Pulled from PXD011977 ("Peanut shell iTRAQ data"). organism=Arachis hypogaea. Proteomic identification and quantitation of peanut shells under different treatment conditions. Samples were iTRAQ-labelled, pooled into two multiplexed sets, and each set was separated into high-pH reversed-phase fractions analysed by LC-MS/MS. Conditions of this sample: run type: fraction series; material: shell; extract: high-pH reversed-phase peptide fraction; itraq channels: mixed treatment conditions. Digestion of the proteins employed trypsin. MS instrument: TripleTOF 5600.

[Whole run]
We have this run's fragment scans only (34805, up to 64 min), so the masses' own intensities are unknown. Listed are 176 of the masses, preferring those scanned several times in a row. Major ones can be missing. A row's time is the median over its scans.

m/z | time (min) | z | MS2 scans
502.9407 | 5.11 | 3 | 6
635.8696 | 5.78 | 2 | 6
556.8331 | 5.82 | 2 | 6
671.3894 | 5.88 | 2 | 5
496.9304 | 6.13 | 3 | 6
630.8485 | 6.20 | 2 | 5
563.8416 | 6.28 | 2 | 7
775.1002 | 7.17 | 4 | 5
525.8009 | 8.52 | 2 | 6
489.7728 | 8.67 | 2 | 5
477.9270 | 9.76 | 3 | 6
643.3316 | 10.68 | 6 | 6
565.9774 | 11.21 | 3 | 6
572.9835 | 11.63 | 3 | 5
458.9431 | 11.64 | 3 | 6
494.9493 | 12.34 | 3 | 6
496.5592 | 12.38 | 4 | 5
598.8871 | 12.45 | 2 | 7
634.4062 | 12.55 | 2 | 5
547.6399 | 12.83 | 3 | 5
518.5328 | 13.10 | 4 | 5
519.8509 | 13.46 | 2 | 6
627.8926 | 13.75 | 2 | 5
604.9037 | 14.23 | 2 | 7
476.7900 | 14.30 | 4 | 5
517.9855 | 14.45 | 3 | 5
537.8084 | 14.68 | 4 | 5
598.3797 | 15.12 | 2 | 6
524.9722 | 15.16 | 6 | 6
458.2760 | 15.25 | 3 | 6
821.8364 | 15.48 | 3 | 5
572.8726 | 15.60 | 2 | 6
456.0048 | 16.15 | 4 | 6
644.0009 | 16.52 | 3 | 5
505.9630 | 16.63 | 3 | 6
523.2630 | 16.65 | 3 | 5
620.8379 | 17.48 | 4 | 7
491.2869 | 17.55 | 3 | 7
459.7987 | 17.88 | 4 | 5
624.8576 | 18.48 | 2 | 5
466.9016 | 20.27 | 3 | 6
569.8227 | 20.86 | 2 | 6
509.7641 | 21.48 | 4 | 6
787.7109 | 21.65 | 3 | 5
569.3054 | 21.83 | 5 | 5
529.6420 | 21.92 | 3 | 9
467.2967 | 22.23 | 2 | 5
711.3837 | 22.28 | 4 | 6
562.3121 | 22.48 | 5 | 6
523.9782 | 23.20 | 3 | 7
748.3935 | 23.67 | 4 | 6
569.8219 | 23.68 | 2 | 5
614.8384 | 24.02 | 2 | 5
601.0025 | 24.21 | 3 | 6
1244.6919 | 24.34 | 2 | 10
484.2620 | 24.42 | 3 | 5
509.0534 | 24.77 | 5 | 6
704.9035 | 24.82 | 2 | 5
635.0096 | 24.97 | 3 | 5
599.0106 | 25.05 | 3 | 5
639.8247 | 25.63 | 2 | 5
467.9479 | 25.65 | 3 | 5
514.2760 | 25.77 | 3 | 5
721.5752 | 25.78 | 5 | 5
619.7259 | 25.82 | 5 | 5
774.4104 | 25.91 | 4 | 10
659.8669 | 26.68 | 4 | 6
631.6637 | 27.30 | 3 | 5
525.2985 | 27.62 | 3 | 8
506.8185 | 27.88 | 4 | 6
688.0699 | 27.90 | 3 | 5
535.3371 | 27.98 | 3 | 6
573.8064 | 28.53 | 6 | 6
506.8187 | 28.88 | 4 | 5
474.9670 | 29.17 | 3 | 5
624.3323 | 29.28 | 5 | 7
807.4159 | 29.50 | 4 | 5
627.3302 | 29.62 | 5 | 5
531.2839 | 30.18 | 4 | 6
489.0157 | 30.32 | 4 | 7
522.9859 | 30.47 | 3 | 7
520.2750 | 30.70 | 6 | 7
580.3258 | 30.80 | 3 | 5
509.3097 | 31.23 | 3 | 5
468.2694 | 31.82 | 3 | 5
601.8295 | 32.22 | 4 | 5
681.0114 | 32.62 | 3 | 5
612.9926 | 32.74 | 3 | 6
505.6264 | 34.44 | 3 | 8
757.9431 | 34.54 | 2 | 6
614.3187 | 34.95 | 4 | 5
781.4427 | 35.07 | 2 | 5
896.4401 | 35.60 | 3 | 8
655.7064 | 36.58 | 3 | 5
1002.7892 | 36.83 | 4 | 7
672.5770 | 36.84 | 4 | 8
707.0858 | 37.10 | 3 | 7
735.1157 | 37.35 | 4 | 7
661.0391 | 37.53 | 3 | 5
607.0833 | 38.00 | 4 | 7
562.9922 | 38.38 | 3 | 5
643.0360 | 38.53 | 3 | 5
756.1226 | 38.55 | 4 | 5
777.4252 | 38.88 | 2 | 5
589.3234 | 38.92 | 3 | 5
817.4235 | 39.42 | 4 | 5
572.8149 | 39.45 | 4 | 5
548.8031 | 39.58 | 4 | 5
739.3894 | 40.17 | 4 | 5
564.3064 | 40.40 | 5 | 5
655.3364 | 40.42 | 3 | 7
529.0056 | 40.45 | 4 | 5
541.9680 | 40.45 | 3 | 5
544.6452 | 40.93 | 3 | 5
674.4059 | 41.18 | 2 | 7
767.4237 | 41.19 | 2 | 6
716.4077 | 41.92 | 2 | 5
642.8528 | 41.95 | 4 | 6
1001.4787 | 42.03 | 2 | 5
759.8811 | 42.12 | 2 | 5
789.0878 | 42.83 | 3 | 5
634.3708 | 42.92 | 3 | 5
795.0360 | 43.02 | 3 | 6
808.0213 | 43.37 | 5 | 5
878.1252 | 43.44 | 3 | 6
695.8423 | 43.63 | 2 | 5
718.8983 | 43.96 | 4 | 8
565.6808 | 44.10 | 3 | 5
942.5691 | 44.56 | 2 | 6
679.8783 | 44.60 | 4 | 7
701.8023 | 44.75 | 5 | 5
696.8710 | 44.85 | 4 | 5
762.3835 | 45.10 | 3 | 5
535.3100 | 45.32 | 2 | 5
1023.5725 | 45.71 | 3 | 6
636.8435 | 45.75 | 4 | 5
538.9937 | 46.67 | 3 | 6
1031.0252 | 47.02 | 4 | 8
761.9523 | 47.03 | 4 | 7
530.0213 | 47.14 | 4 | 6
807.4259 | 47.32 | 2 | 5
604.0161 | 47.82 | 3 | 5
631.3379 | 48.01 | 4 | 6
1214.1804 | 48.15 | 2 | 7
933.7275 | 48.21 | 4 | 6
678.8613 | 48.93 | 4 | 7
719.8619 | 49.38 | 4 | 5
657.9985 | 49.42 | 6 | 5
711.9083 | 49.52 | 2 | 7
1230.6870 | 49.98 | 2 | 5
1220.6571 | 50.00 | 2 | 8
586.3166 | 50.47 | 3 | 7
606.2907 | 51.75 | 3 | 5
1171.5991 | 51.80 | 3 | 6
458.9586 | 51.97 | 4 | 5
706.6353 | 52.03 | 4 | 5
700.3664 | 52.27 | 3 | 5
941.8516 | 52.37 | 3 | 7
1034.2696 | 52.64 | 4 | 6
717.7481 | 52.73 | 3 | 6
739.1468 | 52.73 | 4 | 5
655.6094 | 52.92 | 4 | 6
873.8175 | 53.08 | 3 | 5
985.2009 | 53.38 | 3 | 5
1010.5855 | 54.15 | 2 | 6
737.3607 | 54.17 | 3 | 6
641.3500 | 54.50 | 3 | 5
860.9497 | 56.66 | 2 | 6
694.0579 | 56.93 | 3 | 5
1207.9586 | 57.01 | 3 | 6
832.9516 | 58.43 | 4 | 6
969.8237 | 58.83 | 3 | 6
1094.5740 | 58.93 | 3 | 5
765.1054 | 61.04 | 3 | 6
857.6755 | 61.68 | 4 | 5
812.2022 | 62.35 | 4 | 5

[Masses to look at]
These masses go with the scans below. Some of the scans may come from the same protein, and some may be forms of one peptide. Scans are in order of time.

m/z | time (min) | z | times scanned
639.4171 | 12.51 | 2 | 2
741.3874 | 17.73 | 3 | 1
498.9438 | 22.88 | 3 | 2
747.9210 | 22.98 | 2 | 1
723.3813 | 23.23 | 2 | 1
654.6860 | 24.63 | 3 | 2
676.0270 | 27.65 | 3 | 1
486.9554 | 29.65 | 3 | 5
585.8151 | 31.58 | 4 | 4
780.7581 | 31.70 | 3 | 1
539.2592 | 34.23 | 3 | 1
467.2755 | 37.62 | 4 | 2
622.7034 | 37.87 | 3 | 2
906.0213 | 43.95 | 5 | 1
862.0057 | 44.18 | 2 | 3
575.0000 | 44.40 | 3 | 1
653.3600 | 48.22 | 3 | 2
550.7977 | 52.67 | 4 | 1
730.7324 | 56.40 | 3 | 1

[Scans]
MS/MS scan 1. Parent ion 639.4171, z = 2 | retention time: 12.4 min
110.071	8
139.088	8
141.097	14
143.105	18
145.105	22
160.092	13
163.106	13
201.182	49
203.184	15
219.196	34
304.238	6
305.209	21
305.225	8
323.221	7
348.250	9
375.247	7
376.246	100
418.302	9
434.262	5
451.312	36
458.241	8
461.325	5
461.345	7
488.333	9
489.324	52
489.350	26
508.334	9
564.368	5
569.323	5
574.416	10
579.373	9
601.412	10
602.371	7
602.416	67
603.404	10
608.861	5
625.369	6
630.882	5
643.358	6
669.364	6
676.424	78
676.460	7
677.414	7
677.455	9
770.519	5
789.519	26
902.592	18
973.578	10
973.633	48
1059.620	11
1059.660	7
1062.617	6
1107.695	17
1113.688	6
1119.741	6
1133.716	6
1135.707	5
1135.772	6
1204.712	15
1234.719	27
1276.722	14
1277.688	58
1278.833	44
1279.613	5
Best candidate: (+304.21)-AILPAGK(+304.21)
Confidence: very strong
Identified fragments:
110.071	8	?
139.088	8	?
141.097	14	?
143.105	18	?
145.105	22	?
160.092	13	?
163.106	13	?
201.182	49	?
203.184	15	?
219.196	34	?
304.238	6	?
305.209	21	cleaved tag
305.225	8	?
323.221	7	?
348.250	9	a1
375.247	7	?
376.246	100	b1
418.302	9	?
434.262	5	?
451.312	36	y1
458.241	8	?
461.325	5	?
461.345	7	a2
488.333	9	?
489.324	52	b2
489.350	26	?
508.334	9	y2
564.368	5	?
569.323	5	?
574.416	10	a3
579.373	9	y3
601.412	10	?
602.371	7	?
602.416	67	b3
603.404	10	?
608.861	5	?
625.369	6	?
630.882	5	?
643.358	6	?
669.364	6	?
676.424	78	y4
676.460	7	?
677.414	7	?
677.455	9	?
770.519	5	b5
789.519	26	y5
902.592	18	y6
973.578	10	?
973.633	48	?
1059.620	11	?
1059.660	7	?
1062.617	6	?
1107.695	17	?
1113.688	6	?
1119.741	6	?
1133.716	6	?
1135.707	5	?
1135.772	6	?
1204.712	15	?
1234.719	27	?
1276.722	14	?
1277.688	58	?
1278.833	44	?
1279.613	5	?

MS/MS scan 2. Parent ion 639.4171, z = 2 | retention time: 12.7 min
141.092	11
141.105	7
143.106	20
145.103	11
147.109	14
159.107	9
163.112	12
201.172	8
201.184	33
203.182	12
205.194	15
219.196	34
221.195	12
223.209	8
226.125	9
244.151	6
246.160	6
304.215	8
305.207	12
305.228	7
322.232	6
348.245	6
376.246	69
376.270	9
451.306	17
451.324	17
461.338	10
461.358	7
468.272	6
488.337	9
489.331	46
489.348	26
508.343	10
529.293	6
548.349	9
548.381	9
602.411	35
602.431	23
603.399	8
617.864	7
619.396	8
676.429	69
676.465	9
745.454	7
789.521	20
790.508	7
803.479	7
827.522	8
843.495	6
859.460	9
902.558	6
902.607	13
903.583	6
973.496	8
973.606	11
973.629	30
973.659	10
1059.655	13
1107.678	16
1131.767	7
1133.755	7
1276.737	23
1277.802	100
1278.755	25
The same precursor as scan 1 and at about the same time. The peaks in common include scan 1's b1, b2, b3, y1, y2, y4, y5 and y6.
Best candidate: (+304.21)-AILPAGK(+304.21)
Confidence: strong
Identified fragments:
141.092	11	?
141.105	7	?
143.106	20	?
145.103	11	?
147.109	14	?
159.107	9	?
163.112	12	?
201.172	8	?
201.184	33	?
203.182	12	?
205.194	15	?
219.196	34	?
221.195	12	?
223.209	8	?
226.125	9	?
244.151	6	?
246.160	6	?
304.215	8	?
305.207	12	?
305.228	7	?
322.232	6	?
348.245	6	?
376.246	69	b1
376.270	9	?
451.306	17	?
451.324	17	y1
461.338	10	a2
461.358	7	?
468.272	6	?
488.337	9	?
489.331	46	b2
489.348	26	?
508.343	10	y2
529.293	6	?
548.349	9	?
548.381	9	?
602.411	35	b3
602.431	23	?
603.399	8	?
617.864	7	?
619.396	8	?
676.429	69	y4
676.465	9	?
745.454	7	?
789.521	20	y5
790.508	7	?
803.479	7	?
827.522	8	b6
843.495	6	?
859.460	9	?
902.558	6	?
902.607	13	y6
903.583	6	?
973.496	8	?
973.606	11	?
973.629	30	?
973.659	10	?
1059.655	13	?
1107.678	16	?
1131.767	7	?
1133.755	7	?
1276.737	23	?
1277.802	100	?
1278.755	25	?

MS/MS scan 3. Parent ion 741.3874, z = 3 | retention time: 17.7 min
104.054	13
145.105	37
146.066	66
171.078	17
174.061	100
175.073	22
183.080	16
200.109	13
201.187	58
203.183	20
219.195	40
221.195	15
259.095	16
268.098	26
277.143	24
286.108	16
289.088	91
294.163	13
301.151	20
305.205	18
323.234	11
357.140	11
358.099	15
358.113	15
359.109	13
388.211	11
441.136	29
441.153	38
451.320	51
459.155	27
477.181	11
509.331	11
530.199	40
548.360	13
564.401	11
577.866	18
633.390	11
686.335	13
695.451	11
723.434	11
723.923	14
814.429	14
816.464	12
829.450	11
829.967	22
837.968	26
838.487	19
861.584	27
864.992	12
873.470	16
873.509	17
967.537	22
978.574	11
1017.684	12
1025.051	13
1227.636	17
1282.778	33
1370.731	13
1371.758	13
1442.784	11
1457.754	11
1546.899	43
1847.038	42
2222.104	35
Best candidate: (+42.01)-MDSTAQTYQHRPLSIK(+304.21)
Confidence: very strong
Identified fragments:
104.054	13	imm. M
145.105	37	?
146.066	66	a1
171.078	17	?
174.061	100	b1
175.073	22	?
183.080	16	?
200.109	13	?
201.187	58	?
203.183	20	?
219.195	40	?
221.195	15	?
259.095	16	?
268.098	26	?
277.143	24	?
286.108	16	?
289.088	91	b2
294.163	13	?
301.151	20	internal-TAQ
305.205	18	?
323.234	11	?
357.140	11	?
358.099	15	?
358.113	15	b3-H2O
359.109	13	?
388.211	11	?
441.136	29	?
441.153	38	?
451.320	51	y1
459.155	27	b4-H2O
477.181	11	?
509.331	11	y6 2+
530.199	40	b5-H2O
548.360	13	?
564.401	11	y2
577.866	18	y7 2+
633.390	11	y8-NH3 2+
686.335	13	?
695.451	11	?
723.434	11	y9 2+
723.923	14	?
814.429	14	?
816.464	12	?
829.450	11	?
829.967	22	?
837.968	26	y11 2+
838.487	19	?
861.584	27	y5
864.992	12	y12-NH3 2+
873.470	16	?
873.509	17	y12 2+
967.537	22	y14 2+
978.574	11	?
1017.684	12	y6
1025.051	13	y15 2+
1227.636	17	?
1282.778	33	y8
1370.731	13	?
1371.758	13	?
1442.784	11	?
1457.754	11	?
1546.899	43	y10
1847.038	42	y13
2222.104	35	?

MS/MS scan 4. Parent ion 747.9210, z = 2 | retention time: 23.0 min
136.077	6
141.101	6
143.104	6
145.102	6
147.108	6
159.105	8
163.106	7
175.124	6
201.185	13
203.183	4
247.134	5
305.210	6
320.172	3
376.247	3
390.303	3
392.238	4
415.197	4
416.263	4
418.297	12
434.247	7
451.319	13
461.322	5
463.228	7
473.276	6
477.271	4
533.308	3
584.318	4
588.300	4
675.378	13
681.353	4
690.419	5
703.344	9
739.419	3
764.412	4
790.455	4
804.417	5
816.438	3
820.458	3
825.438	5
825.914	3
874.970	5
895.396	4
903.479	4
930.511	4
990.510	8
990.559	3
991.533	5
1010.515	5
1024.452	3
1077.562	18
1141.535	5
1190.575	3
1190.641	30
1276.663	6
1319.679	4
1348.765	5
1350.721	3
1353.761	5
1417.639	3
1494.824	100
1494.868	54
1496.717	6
Best candidate: (+304.21)-ISSVELVGSGSR
Confidence: very strong
Identified fragments:
136.077	6	?
141.101	6	?
143.104	6	?
145.102	6	?
147.108	6	?
159.105	8	?
163.106	7	?
175.124	6	?
201.185	13	?
203.183	4	?
247.134	5	?
305.210	6	cleaved tag
320.172	3	?
376.247	3	?
390.303	3	a1
392.238	4	?
415.197	4	?
416.263	4	?
418.297	12	b1
434.247	7	?
451.319	13	?
461.322	5	?
463.228	7	y5
473.276	6	?
477.271	4	?
533.308	3	?
584.318	4	?
588.300	4	?
675.378	13	y7
681.353	4	?
690.419	5	?
703.344	9	?
739.419	3	precursor-NH3 2+
764.412	4	?
790.455	4	?
804.417	5	y8
816.438	3	?
820.458	3	b5
825.438	5	?
825.914	3	?
874.970	5	?
895.396	4	?
903.479	4	y9
930.511	4	?
990.510	8	y10
990.559	3	?
991.533	5	?
1010.515	5	?
1024.452	3	?
1077.562	18	y11
1141.535	5	?
1190.575	3	?
1190.641	30	?
1276.663	6	?
1319.679	4	?
1348.765	5	?
1350.721	3	?
1353.761	5	?
1417.639	3	?
1494.824	100	?
1494.868	54	?
1496.717	6	?

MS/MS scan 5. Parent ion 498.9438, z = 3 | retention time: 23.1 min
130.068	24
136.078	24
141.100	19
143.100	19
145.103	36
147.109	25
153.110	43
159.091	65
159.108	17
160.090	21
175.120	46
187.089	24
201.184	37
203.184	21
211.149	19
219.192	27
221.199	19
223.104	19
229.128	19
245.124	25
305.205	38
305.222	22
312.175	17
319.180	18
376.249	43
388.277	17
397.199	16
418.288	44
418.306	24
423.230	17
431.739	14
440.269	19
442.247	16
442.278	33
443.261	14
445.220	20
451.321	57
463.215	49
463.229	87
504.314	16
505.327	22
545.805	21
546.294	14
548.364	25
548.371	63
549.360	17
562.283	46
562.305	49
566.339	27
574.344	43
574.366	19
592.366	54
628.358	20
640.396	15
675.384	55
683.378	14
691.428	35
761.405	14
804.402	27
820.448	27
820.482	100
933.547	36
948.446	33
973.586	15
The same neutral mass as scan 4, at another charge and at about the same time. Shared peaks include scan 4's b1, y5 and y7.
Best candidate: (+304.21)-ISSVELVGSGSR
Confidence: very strong
Identified fragments:
130.068	24	?
136.078	24	?
141.100	19	?
143.100	19	?
145.103	36	?
147.109	25	?
153.110	43	?
159.091	65	?
159.108	17	?
160.090	21	y3 2+
175.120	46	y1
187.089	24	?
201.184	37	?
203.184	21	?
211.149	19	?
219.192	27	?
221.199	19	?
223.104	19	?
229.128	19	?
245.124	25	y2-NH3
305.205	38	?
305.222	22	?
312.175	17	?
319.180	18	y3
376.249	43	?
388.277	17	?
397.199	16	?
418.288	44	?
418.306	24	b1
423.230	17	?
431.739	14	?
440.269	19	?
442.247	16	?
442.278	33	?
443.261	14	?
445.220	20	y5-H2O
451.321	57	?
463.215	49	?
463.229	87	y5
504.314	16	?
505.327	22	b2
545.805	21	?
546.294	14	?
548.364	25	?
548.371	63	?
549.360	17	?
562.283	46	?
562.305	49	y6
566.339	27	?
574.344	43	b3-H2O
574.366	19	?
592.366	54	b3
628.358	20	?
640.396	15	?
675.384	55	y7
683.378	14	?
691.428	35	b4
761.405	14	?
804.402	27	?
820.448	27	?
820.482	100	b5
933.547	36	b6
948.446	33	?
973.586	15	?

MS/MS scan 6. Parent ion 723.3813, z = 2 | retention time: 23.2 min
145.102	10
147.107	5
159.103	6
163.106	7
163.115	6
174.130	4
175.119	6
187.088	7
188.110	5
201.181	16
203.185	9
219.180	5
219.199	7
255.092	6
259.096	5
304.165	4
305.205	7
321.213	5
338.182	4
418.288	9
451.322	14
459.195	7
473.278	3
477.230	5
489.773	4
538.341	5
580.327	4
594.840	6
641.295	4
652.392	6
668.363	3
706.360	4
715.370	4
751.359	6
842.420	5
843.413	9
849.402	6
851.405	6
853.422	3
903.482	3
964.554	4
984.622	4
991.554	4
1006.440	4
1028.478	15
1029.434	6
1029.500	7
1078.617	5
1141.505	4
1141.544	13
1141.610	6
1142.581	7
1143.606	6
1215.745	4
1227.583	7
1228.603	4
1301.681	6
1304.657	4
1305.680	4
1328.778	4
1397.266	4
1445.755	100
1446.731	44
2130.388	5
Best candidate: (+304.21)-LGEGGFGSVYR
Confidence: moderate
Competing matches: (+304.21)-IGEGGFGSVYR [very weak]
Mass alone cannot separate the I and L versions.
Identified fragments (first sequence):
145.102	10	?
147.107	5	?
159.103	6	?
163.106	7	?
163.115	6	?
174.130	4	?
175.119	6	y1
187.088	7	?
188.110	5	?
201.181	16	?
203.185	9	?
219.180	5	?
219.199	7	?
255.092	6	?
259.096	5	?
304.165	4	?
305.205	7	?
321.213	5	?
338.182	4	y2
418.288	9	?
451.322	14	?
459.195	7	?
473.278	3	?
477.230	5	y9-H2O 2+
489.773	4	?
538.341	5	?
580.327	4	?
594.840	6	?
641.295	4	?
652.392	6	?
668.363	3	?
706.360	4	?
715.370	4	?
751.359	6	?
842.420	5	y8
843.413	9	?
849.402	6	?
851.405	6	?
853.422	3	?
903.482	3	?
964.554	4	?
984.622	4	?
991.554	4	?
1006.440	4	?
1028.478	15	y10
1029.434	6	?
1029.500	7	?
1078.617	5	?
1141.505	4	?
1141.544	13	?
1141.610	6	?
1142.581	7	?
1143.606	6	?
1215.745	4	?
1227.583	7	?
1228.603	4	?
1301.681	6	?
1304.657	4	?
1305.680	4	?
1328.778	4	?
1397.266	4	?
1445.755	100	?
1446.731	44	?
2130.388	5	?

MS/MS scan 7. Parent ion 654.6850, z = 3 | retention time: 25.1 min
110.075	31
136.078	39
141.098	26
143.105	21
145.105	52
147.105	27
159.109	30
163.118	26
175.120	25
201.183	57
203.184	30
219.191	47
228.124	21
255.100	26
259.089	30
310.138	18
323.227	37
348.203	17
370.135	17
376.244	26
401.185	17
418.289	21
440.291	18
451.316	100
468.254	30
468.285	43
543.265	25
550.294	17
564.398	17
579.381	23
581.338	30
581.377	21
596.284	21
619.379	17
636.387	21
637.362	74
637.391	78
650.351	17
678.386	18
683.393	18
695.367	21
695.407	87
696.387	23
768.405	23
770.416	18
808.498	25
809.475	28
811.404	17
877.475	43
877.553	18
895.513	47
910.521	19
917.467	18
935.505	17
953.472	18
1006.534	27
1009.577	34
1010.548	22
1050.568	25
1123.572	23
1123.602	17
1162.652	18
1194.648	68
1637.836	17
Best candidate: (+304.21)-YLNLSNNAMGEK(+304.21)
Confidence: very strong
Identified fragments:
110.075	31	?
136.078	39	imm. Y
141.098	26	?
143.105	21	?
145.105	52	?
147.105	27	?
159.109	30	?
163.118	26	?
175.120	25	?
201.183	57	?
203.184	30	?
219.191	47	?
228.124	21	?
255.100	26	?
259.089	30	?
310.138	18	?
323.227	37	?
348.203	17	?
370.135	17	?
376.244	26	?
401.185	17	?
418.289	21	?
440.291	18	a1
451.316	100	y1
468.254	30	y6-H2O 2+
468.285	43	b1
543.265	25	?
550.294	17	?
564.398	17	?
579.381	23	?
581.338	30	?
581.377	21	?
596.284	21	?
619.379	17	y3-H2O
636.387	21	?
637.362	74	?
637.391	78	y3
650.351	17	?
678.386	18	b3-NH3
683.393	18	?
695.367	21	?
695.407	87	b3
696.387	23	?
768.405	23	?
770.416	18	?
808.498	25	b4
809.475	28	?
811.404	17	?
877.475	43	?
877.553	18	?
895.513	47	b5
910.521	19	?
917.467	18	?
935.505	17	y6-H2O
953.472	18	?
1006.534	27	?
1009.577	34	b6
1010.548	22	?
1050.568	25	?
1123.572	23	?
1123.602	17	b7
1162.652	18	?
1194.648	68	b8
1637.836	17	?

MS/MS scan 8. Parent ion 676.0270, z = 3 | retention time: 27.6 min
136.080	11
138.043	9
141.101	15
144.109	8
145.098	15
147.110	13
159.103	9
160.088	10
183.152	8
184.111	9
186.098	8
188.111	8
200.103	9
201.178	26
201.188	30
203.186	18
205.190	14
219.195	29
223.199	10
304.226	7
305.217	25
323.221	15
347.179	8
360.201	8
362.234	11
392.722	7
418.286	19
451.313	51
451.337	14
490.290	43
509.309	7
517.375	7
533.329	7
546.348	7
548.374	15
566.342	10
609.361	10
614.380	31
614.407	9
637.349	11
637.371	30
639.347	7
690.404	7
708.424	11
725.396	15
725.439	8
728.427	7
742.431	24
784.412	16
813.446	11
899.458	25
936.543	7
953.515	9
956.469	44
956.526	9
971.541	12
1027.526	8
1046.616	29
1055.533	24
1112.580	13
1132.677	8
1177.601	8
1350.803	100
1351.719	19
Best candidate: (+304.21)-GQFFDGVGTAQYK(+304.21)
Confidence: very strong
Identified fragments:
136.080	11	?
138.043	9	?
141.101	15	?
144.109	8	?
145.098	15	?
147.110	13	?
159.103	9	?
160.088	10	?
183.152	8	?
184.111	9	?
186.098	8	?
188.111	8	?
200.103	9	?
201.178	26	?
201.188	30	?
203.186	18	?
205.190	14	?
219.195	29	?
223.199	10	?
304.226	7	?
305.217	25	?
323.221	15	?
347.179	8	?
360.201	8	?
362.234	11	b1
392.722	7	?
418.286	19	?
451.313	51	y1
451.337	14	?
490.290	43	b2
509.309	7	?
517.375	7	?
533.329	7	?
546.348	7	?
548.374	15	?
566.342	10	?
609.361	10	a3
614.380	31	y2
614.407	9	?
637.349	11	?
637.371	30	b3
639.347	7	?
690.404	7	?
708.424	11	?
725.396	15	?
725.439	8	?
728.427	7	?
742.431	24	y3
784.412	16	?
813.446	11	?
899.458	25	b5
936.543	7	?
953.515	9	?
956.469	44	b6
956.526	9	?
971.541	12	y6
1027.526	8	?
1046.616	29	?
1055.533	24	b7
1112.580	13	b8
1132.677	8	?
1177.601	8	?
1350.803	100	?
1351.719	19	?

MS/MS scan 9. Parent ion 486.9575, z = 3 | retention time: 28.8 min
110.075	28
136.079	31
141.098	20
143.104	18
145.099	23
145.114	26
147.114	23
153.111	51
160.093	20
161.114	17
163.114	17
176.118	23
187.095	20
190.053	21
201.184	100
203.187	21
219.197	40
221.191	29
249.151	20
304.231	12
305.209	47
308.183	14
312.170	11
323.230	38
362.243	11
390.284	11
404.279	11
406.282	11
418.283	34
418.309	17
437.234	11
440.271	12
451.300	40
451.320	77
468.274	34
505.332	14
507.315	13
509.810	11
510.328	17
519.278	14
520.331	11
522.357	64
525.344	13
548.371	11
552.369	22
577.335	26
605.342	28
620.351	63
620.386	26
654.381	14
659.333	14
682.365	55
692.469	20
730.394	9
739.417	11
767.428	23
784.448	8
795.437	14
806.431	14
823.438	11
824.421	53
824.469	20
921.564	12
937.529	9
Best candidate: (+304.21)-ISDFGLAK(+304.21)
Confidence: weak
Competing matches: (+304.21)-LSDFGLAK(+304.21) [weak]
Mass alone cannot separate the I and L versions.
Identified fragments (first sequence):
110.075	28	?
136.079	31	?
141.098	20	?
143.104	18	?
145.099	23	?
145.114	26	?
147.114	23	?
153.111	51	?
160.093	20	?
161.114	17	?
163.114	17	?
176.118	23	?
187.095	20	?
190.053	21	?
201.184	100	?
203.187	21	?
219.197	40	?
221.191	29	?
249.151	20	?
304.231	12	?
305.209	47	?
308.183	14	?
312.170	11	?
323.230	38	?
362.243	11	?
390.284	11	?
404.279	11	?
406.282	11	?
418.283	34	?
418.309	17	?
437.234	11	?
440.271	12	?
451.300	40	?
451.320	77	y1
468.274	34	?
505.332	14	b2
507.315	13	?
509.810	11	?
510.328	17	?
519.278	14	?
520.331	11	?
522.357	64	y2
525.344	13	?
548.371	11	?
552.369	22	?
577.335	26	?
605.342	28	?
620.351	63	b3
620.386	26	?
654.381	14	?
659.333	14	?
682.365	55	?
692.469	20	y4
730.394	9	?
739.417	11	?
767.428	23	b4
784.448	8	?
795.437	14	?
806.431	14	b5-H2O
823.438	11	?
824.421	53	?
824.469	20	?
921.564	12	?
937.529	9	b6

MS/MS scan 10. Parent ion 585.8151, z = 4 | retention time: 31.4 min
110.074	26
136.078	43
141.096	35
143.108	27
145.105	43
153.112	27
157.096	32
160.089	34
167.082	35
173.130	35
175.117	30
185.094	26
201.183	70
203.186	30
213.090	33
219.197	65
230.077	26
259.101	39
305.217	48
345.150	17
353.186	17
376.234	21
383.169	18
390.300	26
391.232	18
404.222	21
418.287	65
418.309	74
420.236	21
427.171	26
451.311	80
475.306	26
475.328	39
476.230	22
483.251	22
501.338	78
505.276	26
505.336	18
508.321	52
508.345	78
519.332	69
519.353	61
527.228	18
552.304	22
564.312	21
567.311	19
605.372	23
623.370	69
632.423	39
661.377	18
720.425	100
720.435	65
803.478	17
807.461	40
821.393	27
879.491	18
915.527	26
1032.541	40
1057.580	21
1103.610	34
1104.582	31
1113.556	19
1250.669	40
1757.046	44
Best candidate: (+304.21)-LTLGGGN(+0.98)NAFPSVSPDGK(+304.21)
Confidence: weak
Competing matches: (+304.21)-LTLGGGNN(+0.98)AFPSVSPDGK(+304.21) [weak]
The fragments leave the site open.
Identified fragments (first sequence):
110.074	26	?
136.078	43	?
141.096	35	?
143.108	27	?
145.105	43	?
153.112	27	?
157.096	32	?
160.089	34	?
167.082	35	?
173.130	35	?
175.117	30	?
185.094	26	?
201.183	70	?
203.186	30	?
213.090	33	?
219.197	65	?
230.077	26	internal-GGN(+0.98)
259.101	39	?
305.217	48	?
345.150	17	?
353.186	17	?
376.234	21	?
383.169	18	?
390.300	26	a1
391.232	18	?
404.222	21	y5 2+
418.287	65	?
418.309	74	?
420.236	21	?
427.171	26	?
451.311	80	y1
475.306	26	?
475.328	39	?
476.230	22	?
483.251	22	?
501.338	78	b2-H2O
505.276	26	?
505.336	18	?
508.321	52	?
508.345	78	y2
519.332	69	?
519.353	61	b2
527.228	18	?
552.304	22	?
564.312	21	?
567.311	19	?
605.372	23	y3-H2O
623.370	69	y3
632.423	39	b3
661.377	18	?
720.425	100	y4
720.435	65	?
803.478	17	b6
807.461	40	y5
821.393	27	?
879.491	18	?
915.527	26	?
1032.541	40	?
1057.580	21	?
1103.610	34	b9
1104.582	31	?
1113.556	19	?
1250.669	40	b10
1757.046	44	?

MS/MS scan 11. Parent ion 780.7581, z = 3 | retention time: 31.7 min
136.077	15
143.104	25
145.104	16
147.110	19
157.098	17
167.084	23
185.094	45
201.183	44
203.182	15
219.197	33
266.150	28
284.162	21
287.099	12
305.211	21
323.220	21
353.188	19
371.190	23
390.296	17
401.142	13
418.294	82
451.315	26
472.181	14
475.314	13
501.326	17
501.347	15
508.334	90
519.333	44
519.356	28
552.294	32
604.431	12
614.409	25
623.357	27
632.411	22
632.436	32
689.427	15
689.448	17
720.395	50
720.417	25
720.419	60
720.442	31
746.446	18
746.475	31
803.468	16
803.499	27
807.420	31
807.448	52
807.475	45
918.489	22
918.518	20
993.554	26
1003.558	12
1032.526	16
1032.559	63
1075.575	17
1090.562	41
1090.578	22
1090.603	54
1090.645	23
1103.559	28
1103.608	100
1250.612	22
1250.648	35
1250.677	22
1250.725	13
Best candidate: (+304.21)-LTLGGGN(+0.98)NAFPSVSPDGK(+304.21)
Confidence: strong
Identified fragments:
136.077	15	?
143.104	25	?
145.104	16	?
147.110	19	?
157.098	17	internal-PS-CO
167.084	23	?
185.094	45	internal-PS
201.183	44	?
203.182	15	?
219.197	33	?
266.150	28	internal-PSV-H2O
284.162	21	internal-PSV
287.099	12	internal-GN(+0.98)N
305.211	21	cleaved tag
323.220	21	?
353.188	19	?
371.190	23	internal-PSVS
390.296	17	a1
401.142	13	?
418.294	82	b1
451.315	26	y1
472.181	14	?
475.314	13	?
501.326	17	b2-H2O
501.347	15	?
508.334	90	y2
519.333	44	?
519.356	28	?
552.294	32	?
604.431	12	a3
614.409	25	b3-H2O
623.357	27	y3
632.411	22	?
632.436	32	b3
689.427	15	?
689.448	17	b4
720.395	50	?
720.417	25	?
720.419	60	y4
720.442	31	?
746.446	18	?
746.475	31	b5
803.468	16	?
803.499	27	b6
807.420	31	?
807.448	52	y5
807.475	45	?
918.489	22	?
918.518	20	b7
993.554	26	y7
1003.558	12	?
1032.526	16	?
1032.559	63	b8
1075.575	17	?
1090.562	41	?
1090.578	22	?
1090.603	54	y8
1090.645	23	?
1103.559	28	?
1103.608	100	b9
1250.612	22	?
1250.648	35	?
1250.677	22	b10
1250.725	13	?

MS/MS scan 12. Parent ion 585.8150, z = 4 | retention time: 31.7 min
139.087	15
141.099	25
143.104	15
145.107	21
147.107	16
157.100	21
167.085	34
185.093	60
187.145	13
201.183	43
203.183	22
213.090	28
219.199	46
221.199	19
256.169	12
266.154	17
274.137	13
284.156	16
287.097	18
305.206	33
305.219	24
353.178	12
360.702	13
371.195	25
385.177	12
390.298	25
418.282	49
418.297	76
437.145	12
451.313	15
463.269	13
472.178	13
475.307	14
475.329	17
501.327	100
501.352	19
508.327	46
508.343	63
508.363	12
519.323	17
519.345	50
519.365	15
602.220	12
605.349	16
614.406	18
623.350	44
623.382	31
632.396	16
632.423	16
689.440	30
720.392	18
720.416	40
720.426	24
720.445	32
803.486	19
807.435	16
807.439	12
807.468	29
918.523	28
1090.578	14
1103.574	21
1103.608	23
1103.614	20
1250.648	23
The same neutral mass as scan 11, in a different charge state and at about the same time. Shared peaks include that scan's b4, b6, b7, b9, y1, y2, y4 and y5.
Best candidate: (+304.21)-LTLGGGN(+0.98)NAFPSVSPDGK(+304.21)
Confidence: moderate
Competing matches: (+304.21)-LTLGGGNN(+0.98)AFPSVSPDGK(+304.21) [very weak]
The fragments leave the site open.
Identified fragments (first sequence):
139.087	15	?
141.099	25	?
143.104	15	?
145.107	21	?
147.107	16	?
157.100	21	?
167.085	34	?
185.093	60	?
187.145	13	?
201.183	43	?
203.183	22	?
213.090	28	?
219.199	46	?
221.199	19	?
256.169	12	?
266.154	17	?
274.137	13	internal-SVS
284.156	16	?
287.097	18	internal-GN(+0.98)N
305.206	33	?
305.219	24	?
353.178	12	?
360.702	13	?
371.195	25	?
385.177	12	?
390.298	25	a1
418.282	49	?
418.297	76	b1
437.145	12	?
451.313	15	y1
463.269	13	?
472.178	13	?
475.307	14	?
475.329	17	?
501.327	100	b2-H2O
501.352	19	?
508.327	46	?
508.343	63	y2
508.363	12	?
519.323	17	?
519.345	50	b2
519.365	15	?
602.220	12	?
605.349	16	y3-H2O
614.406	18	b3-H2O
623.350	44	?
623.382	31	?
632.396	16	?
632.423	16	b3
689.440	30	b4
720.392	18	?
720.416	40	y4
720.426	24	?
720.445	32	?
803.486	19	b6
807.435	16	?
807.439	12	y5
807.468	29	?
918.523	28	b7
1090.578	14	y8
1103.574	21	?
1103.608	23	b9
1103.614	20	?
1250.648	23	b10

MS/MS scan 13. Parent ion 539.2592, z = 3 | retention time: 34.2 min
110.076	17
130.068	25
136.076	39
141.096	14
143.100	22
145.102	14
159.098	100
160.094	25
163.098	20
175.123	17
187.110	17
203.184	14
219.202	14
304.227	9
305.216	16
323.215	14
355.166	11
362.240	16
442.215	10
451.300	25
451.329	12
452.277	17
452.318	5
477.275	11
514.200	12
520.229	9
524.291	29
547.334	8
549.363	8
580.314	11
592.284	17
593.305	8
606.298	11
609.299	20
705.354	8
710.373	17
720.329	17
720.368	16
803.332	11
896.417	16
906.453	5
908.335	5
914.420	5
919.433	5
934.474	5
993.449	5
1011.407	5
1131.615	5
Best candidate: (+304.21)-GDDQWWSVYR
Confidence: strong
Identified fragments:
110.076	17	?
130.068	25	?
136.076	39	imm. Y
141.096	14	?
143.100	22	?
145.102	14	?
159.098	100	?
160.094	25	?
163.098	20	?
175.123	17	?
187.110	17	?
203.184	14	?
219.202	14	?
304.227	9	?
305.216	16	?
323.215	14	?
355.166	11	?
362.240	16	b1
442.215	10	?
451.300	25	?
451.329	12	?
452.277	17	?
452.318	5	?
477.275	11	?
514.200	12	?
520.229	9	?
524.291	29	y4
547.334	8	?
549.363	8	?
580.314	11	?
592.284	17	b3
593.305	8	?
606.298	11	?
609.299	20	?
705.354	8	?
710.373	17	y5
720.329	17	?
720.368	16	?
803.332	11	?
896.417	16	?
906.453	5	?
908.335	5	?
914.420	5	?
919.433	5	?
934.474	5	?
993.449	5	?
1011.407	5	?
1131.615	5	?

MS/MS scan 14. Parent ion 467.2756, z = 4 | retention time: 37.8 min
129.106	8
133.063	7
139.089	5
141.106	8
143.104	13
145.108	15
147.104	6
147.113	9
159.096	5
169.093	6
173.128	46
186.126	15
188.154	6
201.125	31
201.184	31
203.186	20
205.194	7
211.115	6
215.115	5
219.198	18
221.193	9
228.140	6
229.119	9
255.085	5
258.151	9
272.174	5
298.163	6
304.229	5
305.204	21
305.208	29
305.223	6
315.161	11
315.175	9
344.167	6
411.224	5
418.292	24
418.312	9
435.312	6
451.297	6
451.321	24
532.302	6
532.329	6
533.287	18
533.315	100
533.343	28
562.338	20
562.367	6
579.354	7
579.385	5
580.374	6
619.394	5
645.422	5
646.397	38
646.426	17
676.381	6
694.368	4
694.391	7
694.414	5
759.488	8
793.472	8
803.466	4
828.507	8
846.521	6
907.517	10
Best candidate: (+304.21)-IDIISINVDQK(+304.21)
Confidence: very strong
Identified fragments:
129.106	8	?
133.063	7	?
139.089	5	?
141.106	8	?
143.104	13	?
145.108	15	?
147.104	6	?
147.113	9	?
159.096	5	?
169.093	6	?
173.128	46	?
186.126	15	?
188.154	6	?
201.125	31	?
201.184	31	?
203.186	20	?
205.194	7	?
211.115	6	?
215.115	5	?
219.198	18	?
221.193	9	?
228.140	6	?
229.119	9	?
255.085	5	?
258.151	9	?
272.174	5	?
298.163	6	?
304.229	5	?
305.204	21	?
305.208	29	?
305.223	6	?
315.161	11	?
315.175	9	?
344.167	6	?
411.224	5	?
418.292	24	b1
418.312	9	?
435.312	6	?
451.297	6	?
451.321	24	y1
532.302	6	?
532.329	6	?
533.287	18	?
533.315	100	b2
533.343	28	?
562.338	20	?
562.367	6	?
579.354	7	?
579.385	5	y2
580.374	6	?
619.394	5	?
645.422	5	?
646.397	38	b3
646.426	17	?
676.381	6	y3-H2O
694.368	4	?
694.391	7	?
694.414	5	y3
759.488	8	b4
793.472	8	y4
803.466	4	?
828.507	8	b5-H2O
846.521	6	b5
907.517	10	y5

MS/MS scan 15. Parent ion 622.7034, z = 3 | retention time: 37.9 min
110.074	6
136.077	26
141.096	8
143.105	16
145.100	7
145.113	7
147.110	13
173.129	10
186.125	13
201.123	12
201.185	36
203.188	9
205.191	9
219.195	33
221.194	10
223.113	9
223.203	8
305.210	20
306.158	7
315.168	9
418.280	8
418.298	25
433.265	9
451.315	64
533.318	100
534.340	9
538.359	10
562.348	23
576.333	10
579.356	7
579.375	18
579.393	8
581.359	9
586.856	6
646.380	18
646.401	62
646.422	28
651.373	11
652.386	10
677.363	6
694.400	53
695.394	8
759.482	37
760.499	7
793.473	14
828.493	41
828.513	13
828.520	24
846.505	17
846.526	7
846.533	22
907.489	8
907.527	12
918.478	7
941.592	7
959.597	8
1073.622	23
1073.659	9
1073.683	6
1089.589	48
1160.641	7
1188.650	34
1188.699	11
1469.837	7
Same neutral mass as scan 14, at another charge and at about the same time. Shared peaks include scan 14's b3, b4, b5, y1, y2, y3, y4 and y5.
Best candidate: (+304.21)-IDIISINVDQK(+304.21)
Confidence: very strong
Identified fragments:
110.074	6	?
136.077	26	?
141.096	8	?
143.105	16	?
145.100	7	?
145.113	7	?
147.110	13	?
173.129	10	?
186.125	13	?
201.123	12	?
201.185	36	?
203.188	9	?
205.191	9	?
219.195	33	?
221.194	10	?
223.113	9	?
223.203	8	?
305.210	20	cleaved tag
306.158	7	?
315.168	9	?
418.280	8	?
418.298	25	b1
433.265	9	?
451.315	64	y1
533.318	100	b2
534.340	9	?
538.359	10	?
562.348	23	y2-NH3
576.333	10	?
579.356	7	?
579.375	18	y2
579.393	8	?
581.359	9	?
586.856	6	?
646.380	18	?
646.401	62	b3
646.422	28	?
651.373	11	?
652.386	10	?
677.363	6	?
694.400	53	y3
695.394	8	?
759.482	37	b4
760.499	7	?
793.473	14	y4
828.493	41	?
828.513	13	b5-H2O
828.520	24	?
846.505	17	?
846.526	7	b5
846.533	22	?
907.489	8	?
907.527	12	y5
918.478	7	?
941.592	7	b6-H2O
959.597	8	b6
1073.622	23	?
1073.659	9	b7
1073.683	6	?
1089.589	48	?
1160.641	7	?
1188.650	34	?
1188.699	11	?
1469.837	7	?

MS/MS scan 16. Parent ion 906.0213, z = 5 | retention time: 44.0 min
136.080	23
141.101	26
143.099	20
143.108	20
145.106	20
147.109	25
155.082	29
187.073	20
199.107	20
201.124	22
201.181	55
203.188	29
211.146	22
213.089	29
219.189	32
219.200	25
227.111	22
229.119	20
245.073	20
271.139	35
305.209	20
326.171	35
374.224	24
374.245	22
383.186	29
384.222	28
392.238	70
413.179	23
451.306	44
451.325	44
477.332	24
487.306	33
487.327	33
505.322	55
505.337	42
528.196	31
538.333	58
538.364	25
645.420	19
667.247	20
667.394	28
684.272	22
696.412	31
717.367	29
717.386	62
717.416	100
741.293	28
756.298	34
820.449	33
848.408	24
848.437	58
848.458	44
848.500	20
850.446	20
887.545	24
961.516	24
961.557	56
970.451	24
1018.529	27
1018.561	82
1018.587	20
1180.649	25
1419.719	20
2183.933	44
Best candidate: (+304.21)-SLPDMLGPLDENDPEGEDIDEEAEEDADRDELESK(+304.21) isolated at M+1
Confidence: moderate
Competing matches: (+304.21)-SLPDMLGPLDEN(+0.98)DPEGEDIDEEAEEDADRDELESK(+304.21) [very weak]
Deamidation and a 13C precursor both add about 1 Da.
Identified fragments (first sequence):
136.080	23	?
141.101	26	?
143.099	20	?
143.108	20	?
145.106	20	?
147.109	25	?
155.082	29	?
187.073	20	?
199.107	20	?
201.124	22	?
201.181	55	?
203.188	29	?
211.146	22	?
213.089	29	?
219.189	32	?
219.200	25	?
227.111	22	?
229.119	20	?
245.073	20	?
271.139	35	?
305.209	20	?
326.171	35	internal-LPD
374.224	24	?
374.245	22	?
383.186	29	?
384.222	28	?
392.238	70	b1
413.179	23	?
451.306	44	?
451.325	44	y1
477.332	24	a2
487.306	33	?
487.327	33	b2-H2O
505.322	55	b2
505.337	42	?
528.196	31	internal-PEGED
538.333	58	?
538.364	25	?
645.420	19	?
667.247	20	?
667.394	28	y3
684.272	22	?
696.412	31	?
717.367	29	?
717.386	62	?
717.416	100	b4
741.293	28	?
756.298	34	?
820.449	33	?
848.408	24	?
848.437	58	?
848.458	44	b5
848.500	20	?
850.446	20	?
887.545	24	?
961.516	24	b6
961.557	56	?
970.451	24	y14 2+
1018.529	27	?
1018.561	82	b7
1018.587	20	?
1180.649	25	y7
1419.719	20	?
2183.933	44	y16

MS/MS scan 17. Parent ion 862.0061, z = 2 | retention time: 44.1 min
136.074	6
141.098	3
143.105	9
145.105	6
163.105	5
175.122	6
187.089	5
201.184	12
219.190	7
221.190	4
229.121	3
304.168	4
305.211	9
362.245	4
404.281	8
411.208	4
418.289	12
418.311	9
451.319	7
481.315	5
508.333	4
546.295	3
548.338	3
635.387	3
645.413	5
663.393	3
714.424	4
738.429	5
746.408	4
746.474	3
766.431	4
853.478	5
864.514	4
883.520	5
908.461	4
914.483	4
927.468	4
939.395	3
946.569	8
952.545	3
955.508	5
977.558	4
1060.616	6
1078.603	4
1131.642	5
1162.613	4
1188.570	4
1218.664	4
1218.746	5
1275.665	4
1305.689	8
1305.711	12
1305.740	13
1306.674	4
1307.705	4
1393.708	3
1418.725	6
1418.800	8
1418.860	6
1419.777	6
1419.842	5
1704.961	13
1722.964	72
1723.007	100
Best candidate: (+304.21)-ISSANSLTFPILR
Confidence: very strong
Identified fragments:
136.074	6	?
141.098	3	?
143.105	9	?
145.105	6	?
163.105	5	?
175.122	6	y1
187.089	5	?
201.184	12	?
219.190	7	?
221.190	4	?
229.121	3	?
304.168	4	?
305.211	9	cleaved tag
362.245	4	?
404.281	8	?
411.208	4	?
418.289	12	b1
418.311	9	?
451.319	7	?
481.315	5	y4-NH3
508.333	4	?
546.295	3	?
548.338	3	?
635.387	3	?
645.413	5	y5
663.393	3	b4
714.424	4	?
738.429	5	?
746.408	4	?
746.474	3	?
766.431	4	?
853.478	5	precursor-NH3 2+
864.514	4	?
883.520	5	?
908.461	4	?
914.483	4	?
927.468	4	?
939.395	3	?
946.569	8	y8
952.545	3	?
955.508	5	?
977.558	4	b7
1060.616	6	y9
1078.603	4	b8
1131.642	5	y10
1162.613	4	?
1188.570	4	?
1218.664	4	y11
1218.746	5	?
1275.665	4	?
1305.689	8	b10-NH3
1305.711	12	y12
1305.740	13	?
1306.674	4	?
1307.705	4	?
1393.708	3	?
1418.725	6	?
1418.800	8	b11-NH3
1418.860	6	?
1419.777	6	?
1419.842	5	?
1704.961	13	?
1722.964	72	?
1723.007	100	precursor

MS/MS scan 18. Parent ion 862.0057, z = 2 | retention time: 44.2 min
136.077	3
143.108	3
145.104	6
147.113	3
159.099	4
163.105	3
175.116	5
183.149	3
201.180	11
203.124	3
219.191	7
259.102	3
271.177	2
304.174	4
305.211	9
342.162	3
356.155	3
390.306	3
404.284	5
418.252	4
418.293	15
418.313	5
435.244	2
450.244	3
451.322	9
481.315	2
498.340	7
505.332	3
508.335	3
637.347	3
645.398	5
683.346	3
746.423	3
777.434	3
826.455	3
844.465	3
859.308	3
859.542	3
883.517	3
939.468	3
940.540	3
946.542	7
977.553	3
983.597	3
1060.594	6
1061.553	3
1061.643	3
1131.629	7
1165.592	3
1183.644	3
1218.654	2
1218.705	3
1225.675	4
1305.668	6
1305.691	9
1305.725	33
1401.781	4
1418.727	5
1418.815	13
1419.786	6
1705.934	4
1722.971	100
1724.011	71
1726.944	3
The same precursor as scan 17 and at about the same time. Recurring here: that scan's b1, b7, y1, y5, y9 and y12.
Best candidate: (+304.21)-ISSANSLTFPILR
Confidence: very strong
Identified fragments:
136.077	3	?
143.108	3	?
145.104	6	?
147.113	3	?
159.099	4	?
163.105	3	?
175.116	5	y1
183.149	3	?
201.180	11	?
203.124	3	?
219.191	7	?
259.102	3	?
271.177	2	y2-NH3
304.174	4	?
305.211	9	cleaved tag
342.162	3	?
356.155	3	?
390.306	3	a1
404.284	5	?
418.252	4	?
418.293	15	b1
418.313	5	?
435.244	2	?
450.244	3	?
451.322	9	?
481.315	2	y4-NH3
498.340	7	y4
505.332	3	b2
508.335	3	?
637.347	3	?
645.398	5	y5
683.346	3	?
746.423	3	?
777.434	3	b5
826.455	3	?
844.465	3	?
859.308	3	?
859.542	3	y7
883.517	3	?
939.468	3	?
940.540	3	?
946.542	7	?
977.553	3	b7
983.597	3	?
1060.594	6	y9
1061.553	3	?
1061.643	3	?
1131.629	7	?
1165.592	3	?
1183.644	3	?
1218.654	2	?
1218.705	3	y11
1225.675	4	b9
1305.668	6	?
1305.691	9	b10-NH3
1305.725	33	y12
1401.781	4	?
1418.727	5	?
1418.815	13	?
1419.786	6	?
1705.934	4	?
1722.971	100	?
1724.011	71	?
1726.944	3	?

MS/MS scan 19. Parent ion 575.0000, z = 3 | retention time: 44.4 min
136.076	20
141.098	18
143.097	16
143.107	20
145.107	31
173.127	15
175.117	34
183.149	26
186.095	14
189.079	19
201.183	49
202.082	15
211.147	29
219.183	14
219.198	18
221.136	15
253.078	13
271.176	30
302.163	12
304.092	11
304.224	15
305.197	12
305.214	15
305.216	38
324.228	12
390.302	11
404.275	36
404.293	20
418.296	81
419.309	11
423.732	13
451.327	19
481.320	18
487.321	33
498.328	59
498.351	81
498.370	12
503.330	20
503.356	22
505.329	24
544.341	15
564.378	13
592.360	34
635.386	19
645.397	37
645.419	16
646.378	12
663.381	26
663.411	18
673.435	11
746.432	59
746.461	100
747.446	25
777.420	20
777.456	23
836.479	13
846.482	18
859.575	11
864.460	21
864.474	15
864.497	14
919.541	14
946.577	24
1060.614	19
The same neutral mass as scan 18, in a different charge state and at about the same time. Shared peaks include that scan's b1, b2, y1 and y9.
Best candidate: (+304.21)-ISSANSLTFPILR
Confidence: very strong
Identified fragments:
136.076	20	?
141.098	18	?
143.097	16	?
143.107	20	?
145.107	31	?
173.127	15	?
175.117	34	y1
183.149	26	?
186.095	14	?
189.079	19	?
201.183	49	?
202.082	15	?
211.147	29	?
219.183	14	?
219.198	18	?
221.136	15	?
253.078	13	?
271.176	30	y2-NH3
302.163	12	?
304.092	11	?
304.224	15	?
305.197	12	?
305.214	15	cleaved tag
305.216	38	?
324.228	12	internal-PIL
390.302	11	a1
404.275	36	?
404.293	20	?
418.296	81	b1
419.309	11	?
423.732	13	?
451.327	19	?
481.320	18	y4-NH3
487.321	33	b2-H2O
498.328	59	?
498.351	81	?
498.370	12	?
503.330	20	?
503.356	22	?
505.329	24	b2
544.341	15	?
564.378	13	?
592.360	34	b3
635.386	19	?
645.397	37	b4-H2O
645.419	16	y5
646.378	12	?
663.381	26	?
663.411	18	b4
673.435	11	?
746.432	59	?
746.461	100	y6
747.446	25	?
777.420	20	?
777.456	23	b5
836.479	13	a6
846.482	18	?
859.575	11	?
864.460	21	?
864.474	15	b6
864.497	14	?
919.541	14	?
946.577	24	y8
1060.614	19	y9

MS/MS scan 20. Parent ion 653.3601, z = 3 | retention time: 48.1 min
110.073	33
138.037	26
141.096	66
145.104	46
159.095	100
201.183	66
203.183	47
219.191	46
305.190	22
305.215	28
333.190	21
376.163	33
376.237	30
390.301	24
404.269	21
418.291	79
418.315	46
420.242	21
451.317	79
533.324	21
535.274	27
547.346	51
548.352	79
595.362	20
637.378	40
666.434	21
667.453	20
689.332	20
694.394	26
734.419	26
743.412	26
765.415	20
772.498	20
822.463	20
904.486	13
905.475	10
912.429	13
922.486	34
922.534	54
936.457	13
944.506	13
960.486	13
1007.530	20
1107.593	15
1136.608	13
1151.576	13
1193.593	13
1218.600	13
Best candidate: (+304.21)-IEFLDVDGGAWK(+304.21)
Confidence: weak
Identified fragments:
110.073	33	?
138.037	26	?
141.096	66	?
145.104	46	?
159.095	100	?
201.183	66	?
203.183	47	?
219.191	46	?
305.190	22	?
305.215	28	?
333.190	21	?
376.163	33	?
376.237	30	?
390.301	24	a1
404.269	21	?
418.291	79	b1
418.315	46	?
420.242	21	?
451.317	79	y1
533.324	21	?
535.274	27	?
547.346	51	b2
548.352	79	?
595.362	20	?
637.378	40	?
666.434	21	?
667.453	20	?
689.332	20	?
694.394	26	b3
734.419	26	?
743.412	26	?
765.415	20	?
772.498	20	?
822.463	20	y5
904.486	13	?
905.475	10	?
912.429	13	?
922.486	34	?
922.534	54	b5
936.457	13	?
944.506	13	?
960.486	13	?
1007.530	20	?
1107.593	15	?
1136.608	13	b7
1151.576	13	?
1193.593	13	?
1218.600	13	?

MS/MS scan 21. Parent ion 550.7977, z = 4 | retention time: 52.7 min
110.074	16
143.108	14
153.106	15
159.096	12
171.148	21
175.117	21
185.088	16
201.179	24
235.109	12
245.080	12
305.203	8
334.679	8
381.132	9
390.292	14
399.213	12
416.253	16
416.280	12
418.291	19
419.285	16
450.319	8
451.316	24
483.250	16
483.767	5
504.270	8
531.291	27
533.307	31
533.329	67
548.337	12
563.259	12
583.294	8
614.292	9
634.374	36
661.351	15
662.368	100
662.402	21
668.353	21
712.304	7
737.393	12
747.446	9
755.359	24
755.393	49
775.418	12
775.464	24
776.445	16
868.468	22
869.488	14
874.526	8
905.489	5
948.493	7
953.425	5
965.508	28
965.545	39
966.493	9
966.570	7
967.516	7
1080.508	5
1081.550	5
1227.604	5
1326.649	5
Best candidate: (+304.21)-LDEIVVFDPLSHDQLR
Confidence: very strong
Identified fragments:
110.074	16	imm. H
143.108	14	?
153.106	15	?
159.096	12	?
171.148	21	?
175.117	21	y1
185.088	16	?
201.179	24	?
235.109	12	?
245.080	12	internal-DE
305.203	8	?
334.679	8	y5 2+
381.132	9	?
390.292	14	?
399.213	12	?
416.253	16	?
416.280	12	?
418.291	19	b1
419.285	16	?
450.319	8	?
451.316	24	?
483.250	16	?
483.767	5	?
504.270	8	?
531.291	27	y4
533.307	31	?
533.329	67	b2
548.337	12	?
563.259	12	?
583.294	8	?
614.292	9	?
634.374	36	a3
661.351	15	?
662.368	100	b3
662.402	21	?
668.353	21	y5
712.304	7	?
737.393	12	?
747.446	9	?
755.359	24	?
755.393	49	y6
775.418	12	?
775.464	24	b4
776.445	16	?
868.468	22	y7
869.488	14	?
874.526	8	b5
905.489	5	?
948.493	7	y8-NH3
953.425	5	?
965.508	28	y8
965.545	39	?
966.493	9	?
966.570	7	?
967.516	7	?
1080.508	5	?
1081.550	5	?
1227.604	5	y10
1326.649	5	?

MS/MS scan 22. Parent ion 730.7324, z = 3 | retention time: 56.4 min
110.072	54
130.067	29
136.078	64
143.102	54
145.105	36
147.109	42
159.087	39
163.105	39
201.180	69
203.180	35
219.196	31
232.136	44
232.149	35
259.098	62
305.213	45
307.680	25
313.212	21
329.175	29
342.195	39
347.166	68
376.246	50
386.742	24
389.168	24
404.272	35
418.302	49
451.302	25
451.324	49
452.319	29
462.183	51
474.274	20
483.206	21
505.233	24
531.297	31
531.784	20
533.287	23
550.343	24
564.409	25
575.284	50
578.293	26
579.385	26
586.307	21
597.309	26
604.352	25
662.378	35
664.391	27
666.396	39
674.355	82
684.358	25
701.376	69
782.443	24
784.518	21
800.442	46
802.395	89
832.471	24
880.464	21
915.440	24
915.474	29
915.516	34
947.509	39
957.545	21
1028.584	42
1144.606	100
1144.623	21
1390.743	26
Best candidate: (+304.21)-AHTSVFNTLLQVLDDGR
Confidence: very strong
Identified fragments:
110.072	54	imm. H
130.067	29	?
136.078	64	?
143.102	54	?
145.105	36	?
147.109	42	?
159.087	39	?
163.105	39	?
201.180	69	?
203.180	35	?
219.196	31	?
232.136	44	y2
232.149	35	?
259.098	62	?
305.213	45	cleaved tag
307.680	25	b3 2+
313.212	21	?
329.175	29	?
342.195	39	b4-H2O 2+
347.166	68	y3
376.246	50	b1
386.742	24	?
389.168	24	?
404.272	35	?
418.302	49	?
451.302	25	?
451.324	49	?
452.319	29	?
462.183	51	y4
474.274	20	b6 2+
483.206	21	?
505.233	24	?
531.297	31	b7 2+
531.784	20	?
533.287	23	?
550.343	24	?
564.409	25	?
575.284	50	y5
578.293	26	?
579.385	26	?
586.307	21	?
597.309	26	?
604.352	25	?
662.378	35	?
664.391	27	?
666.396	39	?
674.355	82	y6
684.358	25	?
701.376	69	b4
782.443	24	b5-H2O
784.518	21	?
800.442	46	b5
802.395	89	y7
832.471	24	?
880.464	21	?
915.440	24	?
915.474	29	y8
915.516	34	?
947.509	39	b6
957.545	21	?
1028.584	42	y9
1144.606	100	b8-H2O
1144.623	21	?
1390.743	26	y12

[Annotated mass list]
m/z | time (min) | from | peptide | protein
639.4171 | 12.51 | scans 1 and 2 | (+304.21)-AILPAGK(+304.21) | Dipeptidylpeptidase IV N-terminal domain-containing protein (A0A445BT13)
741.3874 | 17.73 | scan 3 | (+42.01)-MDSTAQTYQHRPLSIK(+304.21) | WPP domain-containing protein (A0A445AG80)
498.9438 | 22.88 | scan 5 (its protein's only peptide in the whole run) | (+304.21)-ISSVELVGSGSR | Heat shock 70 kDa protein (A0A445EWY8) (rests on one peptide)
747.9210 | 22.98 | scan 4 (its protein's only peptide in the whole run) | (+304.21)-ISSVELVGSGSR | Heat shock 70 kDa protein (A0A445EWY8) (rests on one peptide)
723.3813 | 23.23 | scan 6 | (+304.21)-LGEGGFGSVYR (uncertain) | non-specific serine/threonine protein kinase (A0A445BB36), if the peptide is right
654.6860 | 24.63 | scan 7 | (+304.21)-YLNLSNNAMGEK(+304.21) | WPP domain-containing protein (A0A445AG80)
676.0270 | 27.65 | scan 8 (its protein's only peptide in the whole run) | (+304.21)-GQFFDGVGTAQYK(+304.21) | Outer envelope pore protein 37, chloroplastic (A0A445EKL3) (rests on one peptide)
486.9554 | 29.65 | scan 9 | (+304.21)-ISDFGLAK(+304.21) (I or L uncertain) | a variant or close relative of non-specific serine/threonine protein kinase (A0A445BB36)
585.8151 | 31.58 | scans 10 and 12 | (+304.21)-LTLGGGN(+0.98)NAFPSVSPDGK(+304.21) (site uncertain) | Dipeptidylpeptidase IV N-terminal domain-containing protein (A0A445BT13)
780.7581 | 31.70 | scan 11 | (+304.21)-LTLGGGN(+0.98)NAFPSVSPDGK(+304.21) | Dipeptidylpeptidase IV N-terminal domain-containing protein (A0A445BT13)
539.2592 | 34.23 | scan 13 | (+304.21)-GDDQWWSVYR | Dipeptidylpeptidase IV N-terminal domain-containing protein (A0A445BT13)
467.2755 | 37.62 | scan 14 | (+304.21)-IDIISINVDQK(+304.21) | Dipeptidylpeptidase IV N-terminal domain-containing protein (A0A445BT13)
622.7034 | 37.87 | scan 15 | (+304.21)-IDIISINVDQK(+304.21) | Dipeptidylpeptidase IV N-terminal domain-containing protein (A0A445BT13)
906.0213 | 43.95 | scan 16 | (+304.21)-SLPDMLGPLDENDPEGEDIDEEAEEDADRDELESK(+304.21) isolated at M+1 (uncertain) | WPP domain-containing protein (A0A445AG80)
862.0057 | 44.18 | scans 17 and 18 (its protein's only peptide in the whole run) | (+304.21)-ISSANSLTFPILR | Conarachin (Q647H1) (rests on one peptide)
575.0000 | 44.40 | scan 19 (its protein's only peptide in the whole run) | (+304.21)-ISSANSLTFPILR | Conarachin (Q647H1) (rests on one peptide)
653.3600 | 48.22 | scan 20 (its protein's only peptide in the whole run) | (+304.21)-IEFLDVDGGAWK(+304.21) (uncertain) | Alpha-mannosidase (A0A445B3J8), if the peptide is right (rests on one peptide)
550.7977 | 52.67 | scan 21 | (+304.21)-LDEIVVFDPLSHDQLR | Chaperone protein ClpB1 (A0A445EJN5)
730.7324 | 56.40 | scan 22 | (+304.21)-AHTSVFNTLLQVLDDGR | Chaperone protein ClpB1 (A0A445EJN5)

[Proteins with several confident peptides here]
- Scans 1, 2, 10, 11, 12, 13, 14 and 15: 4 peptides of Dipeptidylpeptidase IV N-terminal domain-containing protein (Ahy_A08g038268, A0A445BT13). These scans cover residues 274-290, 474-484 and 491-508 of its 703 residues.
- Scans 3, 7 and 16: 3 peptides of WPP domain-containing protein (Ahy_B02g059146, A0A445AG80). These scans cover residues 1-16, 217-228 and 493-527 of its 533 residues.
- Scans 21 and 22: 2 peptides of Chaperone protein ClpB1 (Ahy_A01g000191, A0A445EJN5). These scans cover residues 682-698 and 758-773 of its 910 residues.